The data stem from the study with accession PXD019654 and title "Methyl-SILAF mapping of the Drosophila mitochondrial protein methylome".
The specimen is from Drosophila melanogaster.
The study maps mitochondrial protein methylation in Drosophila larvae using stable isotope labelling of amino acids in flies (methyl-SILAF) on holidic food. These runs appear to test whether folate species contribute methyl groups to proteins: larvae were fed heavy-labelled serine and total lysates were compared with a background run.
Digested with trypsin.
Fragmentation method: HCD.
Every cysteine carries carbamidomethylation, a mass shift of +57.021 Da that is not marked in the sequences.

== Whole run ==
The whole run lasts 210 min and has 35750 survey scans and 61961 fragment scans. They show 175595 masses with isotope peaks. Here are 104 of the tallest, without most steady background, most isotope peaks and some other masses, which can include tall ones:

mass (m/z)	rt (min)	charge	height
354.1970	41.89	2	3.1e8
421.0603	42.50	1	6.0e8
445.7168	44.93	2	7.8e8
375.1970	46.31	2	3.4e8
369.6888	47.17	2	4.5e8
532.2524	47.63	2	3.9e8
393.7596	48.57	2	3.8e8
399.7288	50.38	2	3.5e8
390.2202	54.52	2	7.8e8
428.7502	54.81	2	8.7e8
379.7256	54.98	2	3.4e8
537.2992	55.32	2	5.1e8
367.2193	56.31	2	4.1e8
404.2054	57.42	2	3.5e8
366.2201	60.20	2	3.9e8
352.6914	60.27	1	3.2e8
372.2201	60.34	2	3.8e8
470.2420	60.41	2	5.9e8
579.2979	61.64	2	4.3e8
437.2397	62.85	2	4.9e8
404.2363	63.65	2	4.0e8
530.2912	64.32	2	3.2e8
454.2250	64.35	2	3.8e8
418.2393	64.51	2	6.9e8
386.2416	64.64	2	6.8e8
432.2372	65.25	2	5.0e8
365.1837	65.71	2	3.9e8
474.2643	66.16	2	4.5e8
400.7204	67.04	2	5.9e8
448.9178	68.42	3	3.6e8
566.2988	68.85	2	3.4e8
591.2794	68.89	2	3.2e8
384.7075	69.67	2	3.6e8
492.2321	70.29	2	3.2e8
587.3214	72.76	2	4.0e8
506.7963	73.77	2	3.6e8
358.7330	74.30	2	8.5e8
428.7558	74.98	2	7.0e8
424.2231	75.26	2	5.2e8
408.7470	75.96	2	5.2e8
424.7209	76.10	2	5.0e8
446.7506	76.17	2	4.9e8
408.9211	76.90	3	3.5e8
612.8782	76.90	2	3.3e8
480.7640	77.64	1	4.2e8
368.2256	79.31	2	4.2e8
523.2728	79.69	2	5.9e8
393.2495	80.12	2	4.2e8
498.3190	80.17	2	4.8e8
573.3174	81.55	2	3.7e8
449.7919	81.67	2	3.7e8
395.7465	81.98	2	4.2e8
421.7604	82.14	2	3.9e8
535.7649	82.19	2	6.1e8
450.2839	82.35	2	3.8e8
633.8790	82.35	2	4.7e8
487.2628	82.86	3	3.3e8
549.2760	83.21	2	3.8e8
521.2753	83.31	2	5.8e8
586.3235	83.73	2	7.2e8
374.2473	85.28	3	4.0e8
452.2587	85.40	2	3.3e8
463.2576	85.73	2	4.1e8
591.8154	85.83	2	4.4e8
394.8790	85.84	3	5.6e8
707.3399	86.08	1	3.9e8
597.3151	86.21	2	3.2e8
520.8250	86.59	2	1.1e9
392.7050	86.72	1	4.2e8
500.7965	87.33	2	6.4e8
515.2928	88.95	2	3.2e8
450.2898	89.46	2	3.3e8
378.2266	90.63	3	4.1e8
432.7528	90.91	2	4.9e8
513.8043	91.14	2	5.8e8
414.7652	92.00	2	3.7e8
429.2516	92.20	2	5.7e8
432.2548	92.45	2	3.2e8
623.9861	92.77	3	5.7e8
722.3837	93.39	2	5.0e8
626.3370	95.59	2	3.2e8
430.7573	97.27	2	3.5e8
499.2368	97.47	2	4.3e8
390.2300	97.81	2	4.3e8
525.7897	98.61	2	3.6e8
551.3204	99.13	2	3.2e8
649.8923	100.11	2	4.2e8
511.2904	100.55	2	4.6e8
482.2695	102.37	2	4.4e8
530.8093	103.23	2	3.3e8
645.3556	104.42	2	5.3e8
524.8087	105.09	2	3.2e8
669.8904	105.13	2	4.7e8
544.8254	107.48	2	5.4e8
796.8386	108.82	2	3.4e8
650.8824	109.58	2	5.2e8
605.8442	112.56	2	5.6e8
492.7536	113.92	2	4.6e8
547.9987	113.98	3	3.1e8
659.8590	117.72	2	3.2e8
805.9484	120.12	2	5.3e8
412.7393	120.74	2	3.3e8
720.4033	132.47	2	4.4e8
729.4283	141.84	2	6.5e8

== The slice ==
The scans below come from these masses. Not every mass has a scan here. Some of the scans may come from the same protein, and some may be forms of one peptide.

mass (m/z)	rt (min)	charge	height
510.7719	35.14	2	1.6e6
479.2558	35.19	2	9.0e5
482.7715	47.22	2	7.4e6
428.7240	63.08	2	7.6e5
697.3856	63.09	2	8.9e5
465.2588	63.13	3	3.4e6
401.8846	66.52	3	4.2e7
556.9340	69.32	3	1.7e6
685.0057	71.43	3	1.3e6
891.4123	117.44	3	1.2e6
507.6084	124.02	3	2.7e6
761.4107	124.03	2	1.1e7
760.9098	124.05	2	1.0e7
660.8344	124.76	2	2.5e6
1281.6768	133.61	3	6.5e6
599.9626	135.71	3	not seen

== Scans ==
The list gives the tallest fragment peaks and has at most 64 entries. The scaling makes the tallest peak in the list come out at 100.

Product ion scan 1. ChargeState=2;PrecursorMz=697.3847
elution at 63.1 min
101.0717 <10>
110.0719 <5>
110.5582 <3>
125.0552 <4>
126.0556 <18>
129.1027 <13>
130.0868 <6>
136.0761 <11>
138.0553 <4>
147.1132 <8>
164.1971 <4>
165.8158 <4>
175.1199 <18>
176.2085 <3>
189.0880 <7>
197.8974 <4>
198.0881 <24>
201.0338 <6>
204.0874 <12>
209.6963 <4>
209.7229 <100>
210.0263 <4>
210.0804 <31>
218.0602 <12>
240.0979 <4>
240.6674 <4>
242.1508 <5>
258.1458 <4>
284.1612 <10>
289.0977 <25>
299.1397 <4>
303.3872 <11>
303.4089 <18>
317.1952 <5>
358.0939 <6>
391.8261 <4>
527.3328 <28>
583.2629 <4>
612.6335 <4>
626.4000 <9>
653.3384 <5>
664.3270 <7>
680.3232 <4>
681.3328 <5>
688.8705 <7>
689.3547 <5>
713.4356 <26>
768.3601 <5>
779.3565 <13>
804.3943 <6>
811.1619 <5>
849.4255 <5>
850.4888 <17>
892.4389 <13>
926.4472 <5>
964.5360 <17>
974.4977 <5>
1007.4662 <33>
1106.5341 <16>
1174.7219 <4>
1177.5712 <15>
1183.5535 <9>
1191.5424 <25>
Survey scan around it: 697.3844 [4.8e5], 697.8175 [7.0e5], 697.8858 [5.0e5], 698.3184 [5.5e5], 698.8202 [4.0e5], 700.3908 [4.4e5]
Assignment: STLQNHSVPIAAR (confident)
What each peak is: 101.0717 [Imm-Q], 110.0719 [Imm-H], 175.1199 [y1], 189.0880 [b2], 284.1612 [b3-H2O], 317.1952 [y3], 527.3328 [y5], 626.4000 [y6], 653.3384 [a6], 681.3328 [b6], 688.8705 [prec-NH3++], 713.4356 [y7], 768.3601 [b7], 849.4255 [b8-H2O], 850.4888 [y8], 964.5360 [y9]

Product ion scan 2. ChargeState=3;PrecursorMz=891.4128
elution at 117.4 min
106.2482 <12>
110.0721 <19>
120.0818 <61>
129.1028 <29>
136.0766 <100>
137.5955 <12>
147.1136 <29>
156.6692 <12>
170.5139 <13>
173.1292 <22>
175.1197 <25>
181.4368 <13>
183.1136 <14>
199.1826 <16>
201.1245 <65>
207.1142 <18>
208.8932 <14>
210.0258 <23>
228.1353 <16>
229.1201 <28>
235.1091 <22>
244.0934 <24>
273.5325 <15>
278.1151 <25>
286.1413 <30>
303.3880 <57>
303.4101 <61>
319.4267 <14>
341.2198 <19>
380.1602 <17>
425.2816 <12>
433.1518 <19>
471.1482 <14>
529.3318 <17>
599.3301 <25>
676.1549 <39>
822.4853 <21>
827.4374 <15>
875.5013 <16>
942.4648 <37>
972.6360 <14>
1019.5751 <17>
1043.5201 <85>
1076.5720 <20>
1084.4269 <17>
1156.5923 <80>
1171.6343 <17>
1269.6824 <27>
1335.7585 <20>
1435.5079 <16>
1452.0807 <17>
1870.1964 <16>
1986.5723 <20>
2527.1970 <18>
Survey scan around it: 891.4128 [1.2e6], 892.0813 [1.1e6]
Assignment: FSYNECGLSCNALLTDDITHSVR (probable)
What each peak is: 110.0721 [Imm-H], 120.0818 [Imm-F], 136.0766 [Imm-Y], 137.5955 [y2++], 175.1197 [y1], 207.1142 [a2], 235.1091 [b2], 380.1602 [b3-H2O], 433.1518 [internal SCNA], 599.3301 [y5], 827.4374 [y7], 942.4648 [y8], 1043.5201 [y9], 1156.5923 [y10], 1269.6824 [y11]

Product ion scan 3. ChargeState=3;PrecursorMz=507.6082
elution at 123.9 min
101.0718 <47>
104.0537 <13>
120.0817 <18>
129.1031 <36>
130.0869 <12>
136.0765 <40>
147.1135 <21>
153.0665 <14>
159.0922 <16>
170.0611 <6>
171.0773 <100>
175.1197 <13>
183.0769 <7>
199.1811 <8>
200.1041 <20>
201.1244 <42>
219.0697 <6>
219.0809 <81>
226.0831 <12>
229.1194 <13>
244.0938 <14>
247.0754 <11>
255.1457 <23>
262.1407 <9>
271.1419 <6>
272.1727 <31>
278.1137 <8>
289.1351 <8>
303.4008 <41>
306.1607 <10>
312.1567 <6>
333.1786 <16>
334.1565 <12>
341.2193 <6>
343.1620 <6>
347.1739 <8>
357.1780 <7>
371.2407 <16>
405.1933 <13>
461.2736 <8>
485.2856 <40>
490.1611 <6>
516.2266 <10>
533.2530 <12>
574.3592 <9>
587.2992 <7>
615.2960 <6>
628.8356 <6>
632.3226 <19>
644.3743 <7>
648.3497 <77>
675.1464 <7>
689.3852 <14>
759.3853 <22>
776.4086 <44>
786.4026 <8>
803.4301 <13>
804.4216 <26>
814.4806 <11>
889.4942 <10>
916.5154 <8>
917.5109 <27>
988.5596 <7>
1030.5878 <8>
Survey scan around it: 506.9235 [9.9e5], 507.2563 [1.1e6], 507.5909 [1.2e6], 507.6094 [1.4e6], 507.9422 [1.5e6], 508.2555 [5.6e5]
Assignment: WFAQVLQYNVPR (confident)
What each peak is: 101.0718 [Imm-Q], 120.0817 [Imm-F], 136.0765 [Imm-Y], 159.0922 [Imm-W], 175.1197 [y1], 255.1457 [y2-NH3], 272.1727 [y2], 306.1607 [a2], 334.1565 [b2], 341.2193 [internal QVL], 347.1739 [internal FAQ], 371.2407 [y3], 405.1933 [b3], 485.2856 [y4], 516.2266 [b4-NH3], 533.2530 [b4], 615.2960 [b5-NH3], 632.3226 [b5], 648.3497 [y5], 759.3853 [y6-NH3], 776.4086 [y6], 889.4942 [y7], 988.5596 [y8]
Another precursor seems to contribute: DMQDILNDLKADK, charge 3, m/z 506.92; its peaks: 147.1135 [y1], 247.0754 [b2], 262.1407 [y2], 333.1786 [y3], 461.2736 [y4], 490.1611 [b4], 574.3592 [y5], 689.3852 [y6], 803.4301 [y7], 916.5154 [y8]

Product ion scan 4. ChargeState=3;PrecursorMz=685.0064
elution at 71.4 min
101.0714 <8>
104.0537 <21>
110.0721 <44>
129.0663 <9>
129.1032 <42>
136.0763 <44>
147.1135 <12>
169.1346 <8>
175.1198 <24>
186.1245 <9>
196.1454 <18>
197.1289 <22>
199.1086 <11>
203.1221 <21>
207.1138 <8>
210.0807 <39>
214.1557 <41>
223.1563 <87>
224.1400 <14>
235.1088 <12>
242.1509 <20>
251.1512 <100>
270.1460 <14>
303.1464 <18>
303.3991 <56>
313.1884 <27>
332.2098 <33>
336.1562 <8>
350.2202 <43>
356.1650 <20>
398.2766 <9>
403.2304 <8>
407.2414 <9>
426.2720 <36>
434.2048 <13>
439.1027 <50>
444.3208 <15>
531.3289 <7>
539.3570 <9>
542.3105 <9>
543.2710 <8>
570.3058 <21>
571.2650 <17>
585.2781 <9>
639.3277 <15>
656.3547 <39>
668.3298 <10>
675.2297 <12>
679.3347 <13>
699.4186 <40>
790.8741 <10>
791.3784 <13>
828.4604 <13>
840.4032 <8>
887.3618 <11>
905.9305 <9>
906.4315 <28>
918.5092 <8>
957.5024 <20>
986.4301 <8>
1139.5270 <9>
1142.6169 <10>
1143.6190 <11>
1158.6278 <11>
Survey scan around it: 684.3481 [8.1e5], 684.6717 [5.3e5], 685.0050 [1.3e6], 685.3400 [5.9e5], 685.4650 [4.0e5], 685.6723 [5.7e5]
Assignment: QIMVDCYGKEEPAKVER with an M+1 precursor (confident)
What each peak is: 101.0714 [a1], 104.0537 [Imm-M], 136.0763 [Imm-Y], 175.1198 [y1], 214.1557 [a2], 224.1400 [b2-H2O], 242.1509 [b2], 356.1650 [b3-NH3], 403.2304 [y3], 531.3289 [y4], 699.4186 [y6], 790.8741 [y13++], 791.3784 [y13++ isotope], 828.4604 [y7], 840.4032 [y14++], 905.9305 [y15++], 906.4315 [y15++ isotope], 957.5024 [y8], 1142.6169 [y10], 1143.6190 [y10 isotope]

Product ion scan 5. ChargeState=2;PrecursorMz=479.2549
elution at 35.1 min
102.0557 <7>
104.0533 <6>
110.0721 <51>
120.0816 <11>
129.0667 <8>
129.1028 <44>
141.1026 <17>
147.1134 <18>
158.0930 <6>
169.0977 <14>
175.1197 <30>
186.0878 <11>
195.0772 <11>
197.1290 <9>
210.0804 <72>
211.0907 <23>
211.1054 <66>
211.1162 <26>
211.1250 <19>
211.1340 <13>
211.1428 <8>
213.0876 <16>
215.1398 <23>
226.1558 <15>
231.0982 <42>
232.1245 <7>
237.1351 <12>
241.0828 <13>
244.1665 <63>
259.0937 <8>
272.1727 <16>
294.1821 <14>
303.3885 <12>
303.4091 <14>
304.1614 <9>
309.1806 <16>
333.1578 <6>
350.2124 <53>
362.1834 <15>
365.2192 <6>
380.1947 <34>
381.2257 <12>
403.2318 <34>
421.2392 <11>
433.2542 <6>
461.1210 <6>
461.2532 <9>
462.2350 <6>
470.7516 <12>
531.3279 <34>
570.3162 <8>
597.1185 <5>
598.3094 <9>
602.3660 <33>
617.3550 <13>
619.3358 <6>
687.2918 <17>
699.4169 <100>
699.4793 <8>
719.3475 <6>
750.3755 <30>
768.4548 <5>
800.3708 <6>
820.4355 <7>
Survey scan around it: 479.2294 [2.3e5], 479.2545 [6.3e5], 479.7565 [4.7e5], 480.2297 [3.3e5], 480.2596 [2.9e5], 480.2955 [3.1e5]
Assignment: EEPAKVER (confident)
What each peak is: 102.0557 [a1], 158.0930 [y1-NH3], 175.1197 [y1], 231.0982 [a2], 241.0828 [b2-H2O], 259.0937 [b2], 304.1614 [y2], 350.2124 [y6++], 403.2318 [y3], 531.3279 [y4], 602.3660 [y5], 699.4169 [y6]

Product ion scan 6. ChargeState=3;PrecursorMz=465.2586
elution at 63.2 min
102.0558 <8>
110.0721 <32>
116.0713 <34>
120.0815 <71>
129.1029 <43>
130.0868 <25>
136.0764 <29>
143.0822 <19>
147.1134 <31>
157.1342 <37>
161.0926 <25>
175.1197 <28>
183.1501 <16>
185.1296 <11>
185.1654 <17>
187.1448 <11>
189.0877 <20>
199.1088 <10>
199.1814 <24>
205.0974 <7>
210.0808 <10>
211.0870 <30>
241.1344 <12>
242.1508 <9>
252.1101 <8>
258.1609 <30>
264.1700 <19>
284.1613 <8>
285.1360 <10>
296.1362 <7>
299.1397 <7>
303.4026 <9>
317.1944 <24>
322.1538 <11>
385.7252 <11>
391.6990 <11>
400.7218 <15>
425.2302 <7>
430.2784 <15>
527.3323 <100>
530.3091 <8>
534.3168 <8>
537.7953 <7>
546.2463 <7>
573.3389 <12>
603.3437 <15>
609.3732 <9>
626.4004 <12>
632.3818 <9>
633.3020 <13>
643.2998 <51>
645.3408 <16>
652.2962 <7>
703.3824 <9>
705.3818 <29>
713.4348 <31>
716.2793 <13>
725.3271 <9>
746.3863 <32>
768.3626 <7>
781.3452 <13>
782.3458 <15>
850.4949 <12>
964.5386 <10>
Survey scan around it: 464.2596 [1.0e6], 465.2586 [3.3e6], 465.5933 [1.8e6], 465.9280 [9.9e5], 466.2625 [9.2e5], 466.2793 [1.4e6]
The same neutral mass as scan 1, in a different charge state and at about the same time. Recurring here: scan 1's b7, y1, y3, y5, y6, y7, y8 and y9.
Assignment: STLQNHSVPIAAR (confident)
What each peak is: 110.0721 [Imm-H], 161.0926 [a2], 175.1197 [y1], 189.0877 [b2], 264.1700 [y5++], 284.1613 [b3-H2O], 317.1944 [y3], 430.2784 [y4], 527.3323 [y5], 537.7953 [y10-H2O++], 603.3437 [y11++], 609.3732 [y6-NH3], 626.4004 [y6], 713.4348 [y7], 768.3626 [b7], 850.4949 [y8], 964.5386 [y9]

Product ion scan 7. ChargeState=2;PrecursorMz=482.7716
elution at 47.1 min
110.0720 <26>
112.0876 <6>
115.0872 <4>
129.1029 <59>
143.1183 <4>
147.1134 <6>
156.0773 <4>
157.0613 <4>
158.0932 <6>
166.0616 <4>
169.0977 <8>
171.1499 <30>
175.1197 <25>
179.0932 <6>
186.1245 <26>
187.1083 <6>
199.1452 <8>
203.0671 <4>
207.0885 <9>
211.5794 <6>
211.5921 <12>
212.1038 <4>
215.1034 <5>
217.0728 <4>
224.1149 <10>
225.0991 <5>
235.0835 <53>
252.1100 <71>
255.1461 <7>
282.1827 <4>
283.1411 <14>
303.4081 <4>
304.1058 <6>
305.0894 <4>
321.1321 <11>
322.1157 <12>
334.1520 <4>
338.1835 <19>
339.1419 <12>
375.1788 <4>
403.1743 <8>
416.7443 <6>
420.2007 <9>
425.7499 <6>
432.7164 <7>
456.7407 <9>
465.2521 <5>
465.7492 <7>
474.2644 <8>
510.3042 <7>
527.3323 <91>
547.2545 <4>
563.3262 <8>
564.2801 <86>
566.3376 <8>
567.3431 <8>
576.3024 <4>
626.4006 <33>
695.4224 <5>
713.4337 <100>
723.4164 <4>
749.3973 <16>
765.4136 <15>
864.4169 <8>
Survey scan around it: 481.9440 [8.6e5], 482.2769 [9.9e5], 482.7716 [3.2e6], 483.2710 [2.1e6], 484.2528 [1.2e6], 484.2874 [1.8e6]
Relative to scan 6, the neutral mass is about 429.23 Da lighter. Recurring here: that scan's y1, y5, y6 and y7. Shifted by that mass: that scan's b7 to 339.1419 (b3 here).
Assignment: NHSVPIAAR (confident)
What each peak is: 110.0720 [Imm-H], 112.0876 [Imm-R-NH3], 158.0932 [y1-NH3], 169.0977 [internal SV-H2O], 175.1197 [y1], 187.1083 [internal SV], 207.0885 [internal HS-H2O], 224.1149 [a2], 225.0991 [internal HS], 235.0835 [b2-NH3], 252.1100 [b2], 282.1827 [internal PIA], 321.1321 [b3-H2O], 322.1157 [b3-NH3], 339.1419 [b3], 416.7443 [y8-H2O++], 420.2007 [b4-H2O], 425.7499 [y8++], 510.3042 [y5-NH3], 527.3323 [y5], 626.4006 [y6], 695.4224 [y7-H2O], 713.4337 [y7]

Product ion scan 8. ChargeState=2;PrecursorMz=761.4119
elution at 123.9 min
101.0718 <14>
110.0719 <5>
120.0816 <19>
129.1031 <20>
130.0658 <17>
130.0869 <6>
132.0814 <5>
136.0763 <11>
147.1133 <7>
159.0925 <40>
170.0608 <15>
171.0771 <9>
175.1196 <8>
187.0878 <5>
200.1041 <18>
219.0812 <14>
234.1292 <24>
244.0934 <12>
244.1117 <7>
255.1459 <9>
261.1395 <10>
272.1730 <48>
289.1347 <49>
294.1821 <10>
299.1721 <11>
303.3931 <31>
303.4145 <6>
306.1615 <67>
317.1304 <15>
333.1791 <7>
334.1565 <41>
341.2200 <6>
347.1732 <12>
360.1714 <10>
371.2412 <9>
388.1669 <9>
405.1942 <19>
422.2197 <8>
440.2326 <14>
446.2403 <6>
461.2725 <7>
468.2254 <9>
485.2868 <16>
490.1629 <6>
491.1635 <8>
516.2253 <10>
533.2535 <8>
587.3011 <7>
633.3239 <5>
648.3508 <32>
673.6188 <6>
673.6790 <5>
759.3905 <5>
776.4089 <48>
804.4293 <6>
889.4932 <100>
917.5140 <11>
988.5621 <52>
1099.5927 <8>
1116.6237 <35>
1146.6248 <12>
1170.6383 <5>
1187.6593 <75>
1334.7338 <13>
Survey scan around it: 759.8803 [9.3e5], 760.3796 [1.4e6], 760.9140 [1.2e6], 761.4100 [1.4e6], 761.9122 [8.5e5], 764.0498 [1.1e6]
Assignment: WFAQVLQYNVPR with an M+1 precursor (confident)
What each peak is: 101.0718 [Imm-Q], 120.0816 [Imm-F], 136.0763 [Imm-Y], 159.0925 [Imm-W], 175.1196 [y1], 200.1041 [internal AQ], 255.1459 [y2-NH3], 272.1730 [y2], 299.1721 [internal AQV], 306.1615 [a2], 334.1565 [b2], 341.2200 [internal QVL], 347.1732 [internal FAQ], 371.2412 [y3], 405.1942 [b3], 446.2403 [internal FAQV], 485.2868 [y4], 516.2253 [b4-NH3], 533.2535 [b4], 648.3508 [y5], 776.4089 [y6], 889.4932 [y7], 988.5621 [y8], 1099.5927 [y9-NH3], 1116.6237 [y9], 1170.6383 [y10-NH3], 1187.6593 [y10], 1334.7338 [y11]

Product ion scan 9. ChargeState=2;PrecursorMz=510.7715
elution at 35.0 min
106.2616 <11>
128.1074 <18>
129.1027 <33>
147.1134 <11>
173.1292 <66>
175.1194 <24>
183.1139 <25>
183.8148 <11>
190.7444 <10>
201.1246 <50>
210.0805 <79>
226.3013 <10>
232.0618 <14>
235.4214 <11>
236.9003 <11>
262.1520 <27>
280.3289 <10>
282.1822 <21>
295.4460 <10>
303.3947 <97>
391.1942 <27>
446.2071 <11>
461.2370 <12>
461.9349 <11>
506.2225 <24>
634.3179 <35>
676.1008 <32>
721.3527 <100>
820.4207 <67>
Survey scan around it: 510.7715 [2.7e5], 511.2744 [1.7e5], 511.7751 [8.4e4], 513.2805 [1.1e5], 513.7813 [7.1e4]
Assignment: VTVSKDESR (confident)
What each peak is: 173.1292 [a2], 175.1194 [y1], 183.1139 [b2-H2O], 201.1246 [b2], 262.1520 [y2], 282.1822 [b3-H2O], 391.1942 [y3], 461.2370 [y8++], 506.2225 [y4], 634.3179 [y5], 721.3527 [y6], 820.4207 [y7]

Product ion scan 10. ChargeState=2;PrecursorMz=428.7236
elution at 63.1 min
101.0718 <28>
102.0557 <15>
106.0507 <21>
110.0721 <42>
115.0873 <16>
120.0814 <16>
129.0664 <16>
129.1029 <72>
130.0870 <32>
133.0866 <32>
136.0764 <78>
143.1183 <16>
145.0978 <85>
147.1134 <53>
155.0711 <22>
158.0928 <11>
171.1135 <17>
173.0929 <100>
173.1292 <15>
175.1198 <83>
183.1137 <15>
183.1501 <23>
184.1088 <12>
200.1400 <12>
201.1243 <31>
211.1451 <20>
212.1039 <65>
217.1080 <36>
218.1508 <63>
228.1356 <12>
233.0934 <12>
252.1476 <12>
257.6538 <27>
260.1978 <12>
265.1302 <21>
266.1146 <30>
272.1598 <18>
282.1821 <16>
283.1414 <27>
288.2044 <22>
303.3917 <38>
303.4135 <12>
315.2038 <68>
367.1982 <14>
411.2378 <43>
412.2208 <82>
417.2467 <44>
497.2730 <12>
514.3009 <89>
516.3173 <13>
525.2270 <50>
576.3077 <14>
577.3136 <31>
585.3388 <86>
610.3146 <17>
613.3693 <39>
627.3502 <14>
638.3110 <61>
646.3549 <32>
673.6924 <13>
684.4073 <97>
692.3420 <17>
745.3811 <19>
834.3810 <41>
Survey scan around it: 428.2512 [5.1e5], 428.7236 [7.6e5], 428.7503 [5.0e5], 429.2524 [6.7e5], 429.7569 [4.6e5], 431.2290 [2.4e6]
Assignment: NPMPELR (probable)
What each peak is: 102.0557 [Imm-E], 158.0928 [y1-NH3], 175.1198 [y1], 184.1088 [a2], 212.1039 [b2], 257.6538 [y4++], 288.2044 [y2], 417.2467 [y3], 497.2730 [y4-NH3], 514.3009 [y4]

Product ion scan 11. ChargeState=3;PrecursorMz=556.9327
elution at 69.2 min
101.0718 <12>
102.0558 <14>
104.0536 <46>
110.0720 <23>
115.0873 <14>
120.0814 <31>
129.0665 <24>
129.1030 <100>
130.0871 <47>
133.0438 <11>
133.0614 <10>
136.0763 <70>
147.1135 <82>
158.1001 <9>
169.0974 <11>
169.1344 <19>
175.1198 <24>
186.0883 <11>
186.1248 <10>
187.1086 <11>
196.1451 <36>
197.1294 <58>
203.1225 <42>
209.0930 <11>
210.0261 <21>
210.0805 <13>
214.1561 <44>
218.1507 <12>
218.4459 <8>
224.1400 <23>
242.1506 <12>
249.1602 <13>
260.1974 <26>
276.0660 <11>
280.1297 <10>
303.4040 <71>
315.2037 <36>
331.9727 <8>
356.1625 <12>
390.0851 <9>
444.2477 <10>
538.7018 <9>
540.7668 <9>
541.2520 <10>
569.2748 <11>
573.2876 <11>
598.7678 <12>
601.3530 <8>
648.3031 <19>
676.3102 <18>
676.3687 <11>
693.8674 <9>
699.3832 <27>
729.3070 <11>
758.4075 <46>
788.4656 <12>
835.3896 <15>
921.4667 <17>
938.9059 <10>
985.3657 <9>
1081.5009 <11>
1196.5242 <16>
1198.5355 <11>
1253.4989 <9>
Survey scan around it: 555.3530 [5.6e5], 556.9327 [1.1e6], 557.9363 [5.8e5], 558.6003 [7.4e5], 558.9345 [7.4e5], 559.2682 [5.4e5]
Assignment: QIMVDCYGKEEPAK with an M+1 precursor (confident)
What each peak is: 101.0718 [a1], 102.0558 [Imm-E], 104.0536 [Imm-M], 129.1030 [y1-H2O], 130.0871 [y1-NH3], 133.0438 [Imm-C(cam)], 136.0763 [Imm-Y], 147.1135 [y1], 169.0974 [internal PA], 186.1248 [internal GK], 214.1561 [a2], 218.1507 [y2], 224.1400 [b2-H2O], 242.1506 [b2], 276.0660 [internal DC], 315.2037 [y3], 356.1625 [b3-NH3], 444.2477 [y4], 541.2520 [y9++], 569.2748 [b5-H2O], 573.2876 [y5], 598.7678 [y10++], 648.3031 [y11++], 729.3070 [b6-H2O], 758.4075 [y7], 921.4667 [y8], 1081.5009 [y9], 1196.5242 [y10]

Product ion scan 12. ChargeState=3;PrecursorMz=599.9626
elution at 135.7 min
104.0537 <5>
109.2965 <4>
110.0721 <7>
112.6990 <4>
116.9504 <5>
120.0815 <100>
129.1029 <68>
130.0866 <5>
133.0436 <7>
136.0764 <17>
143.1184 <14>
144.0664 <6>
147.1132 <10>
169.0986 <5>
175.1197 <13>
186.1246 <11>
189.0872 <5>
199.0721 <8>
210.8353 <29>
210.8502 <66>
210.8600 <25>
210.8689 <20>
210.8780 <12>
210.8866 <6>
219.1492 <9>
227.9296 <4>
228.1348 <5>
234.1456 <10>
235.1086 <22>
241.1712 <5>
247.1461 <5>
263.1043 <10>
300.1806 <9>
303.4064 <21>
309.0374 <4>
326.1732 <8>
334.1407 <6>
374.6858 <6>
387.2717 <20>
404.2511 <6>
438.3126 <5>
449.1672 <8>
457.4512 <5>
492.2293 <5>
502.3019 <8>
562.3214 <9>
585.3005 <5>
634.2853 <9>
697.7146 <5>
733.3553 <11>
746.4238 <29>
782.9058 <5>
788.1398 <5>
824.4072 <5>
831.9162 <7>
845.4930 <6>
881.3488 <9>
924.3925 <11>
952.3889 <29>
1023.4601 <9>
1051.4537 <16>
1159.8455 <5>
Assignment: DESRDFMAVFPDLVR with an M+1 precursor (confident)
What each peak is: 104.0537 [Imm-M], 120.0815 [Imm-F], 175.1197 [y1], 300.1806 [y5++], 326.1732 [internal PDL], 387.2717 [y3], 502.3019 [y4], 746.4238 [y6], 845.4930 [y7], 881.3488 [b7], 924.3925 [a8], 952.3889 [b8], 1023.4601 [a9], 1051.4537 [b9]

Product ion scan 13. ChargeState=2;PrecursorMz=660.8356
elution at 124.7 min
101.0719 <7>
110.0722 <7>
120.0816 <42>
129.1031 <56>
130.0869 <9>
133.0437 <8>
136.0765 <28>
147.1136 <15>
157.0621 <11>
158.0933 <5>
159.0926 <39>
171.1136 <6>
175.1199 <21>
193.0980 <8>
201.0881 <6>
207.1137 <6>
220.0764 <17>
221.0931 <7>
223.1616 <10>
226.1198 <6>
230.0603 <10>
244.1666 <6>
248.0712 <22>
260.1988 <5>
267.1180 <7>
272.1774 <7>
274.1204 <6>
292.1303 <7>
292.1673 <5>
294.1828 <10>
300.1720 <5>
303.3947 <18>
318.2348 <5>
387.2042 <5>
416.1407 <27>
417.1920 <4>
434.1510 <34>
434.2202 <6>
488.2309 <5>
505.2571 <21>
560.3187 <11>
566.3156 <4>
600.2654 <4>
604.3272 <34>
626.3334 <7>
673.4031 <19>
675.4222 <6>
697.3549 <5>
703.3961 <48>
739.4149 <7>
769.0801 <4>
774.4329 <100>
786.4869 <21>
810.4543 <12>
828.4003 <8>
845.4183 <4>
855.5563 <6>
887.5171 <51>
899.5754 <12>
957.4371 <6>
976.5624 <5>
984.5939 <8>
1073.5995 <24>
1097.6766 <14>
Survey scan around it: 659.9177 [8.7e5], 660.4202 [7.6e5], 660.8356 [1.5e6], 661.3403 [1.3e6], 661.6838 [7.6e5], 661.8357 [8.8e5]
Assignment: CSWLAVVAMQR (confident)
What each peak is: 101.0719 [Imm-Q], 133.0437 [a1], 158.0933 [y1-NH3], 159.0926 [Imm-W], 171.1136 [internal AV], 175.1199 [y1], 220.0764 [a2], 230.0603 [b2-H2O], 248.0712 [b2], 272.1774 [internal WL-CO], 274.1204 [internal SW], 300.1720 [internal WL], 387.2042 [internal SWL], 416.1407 [b3-H2O], 417.1920 [y3-NH3], 434.1510 [b3], 434.2202 [y3], 488.2309 [y4-NH3], 505.2571 [y4], 600.2654 [b5-H2O], 604.3272 [y5], 703.3961 [y6], 774.4329 [y7], 887.5171 [y8], 1073.5995 [y9]
Another precursor seems to contribute: GYAELLISNAIR, charge 2, m/z 660.38; its peaks: 221.0931 [b2], 292.1303 [b3], 560.3187 [y5], 673.4031 [y6], 786.4869 [y7], 899.5754 [y8]

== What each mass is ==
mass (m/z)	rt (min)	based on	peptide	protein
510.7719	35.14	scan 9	VTVSKDESR	Fpps
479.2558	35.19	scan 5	EEPAKVER	Fpps
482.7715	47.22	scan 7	NHSVPIAAR	Fpps
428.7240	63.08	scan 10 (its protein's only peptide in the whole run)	NPMPELR	MIP16732p (D3DMR5) (rests on one peptide)
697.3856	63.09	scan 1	STLQNHSVPIAAR	Fpps
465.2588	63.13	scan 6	STLQNHSVPIAAR	Fpps
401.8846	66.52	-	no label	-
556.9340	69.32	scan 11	QIMVDCYGKEEPAK with an M+1 precursor	Fpps
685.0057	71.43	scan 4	QIMVDCYGKEEPAKVER with an M+1 precursor	Fpps
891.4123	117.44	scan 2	FSYNECGLSCNALLTDDITHSVR	LysE (or a close relative)
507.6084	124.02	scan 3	WFAQVLQYNVPR	Fpps
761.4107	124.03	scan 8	WFAQVLQYNVPR with an M+1 precursor	Fpps
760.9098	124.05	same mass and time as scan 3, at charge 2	WFAQVLQYNVPR	Fpps
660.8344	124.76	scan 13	CSWLAVVAMQR	Fpps
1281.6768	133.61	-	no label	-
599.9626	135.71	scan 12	DESRDFMAVFPDLVR with an M+1 precursor	Fpps

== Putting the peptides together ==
- Scans 1, 3, 4, 5, 6, 7, 8, 9, 11, 12 and 13: 9 peptides of Farnesyl pyrophosphate synthase (Fpps, Q7KN61). These scans cover residues 64-96, 113-124, 333-343 and 350-366 of its 419 residues.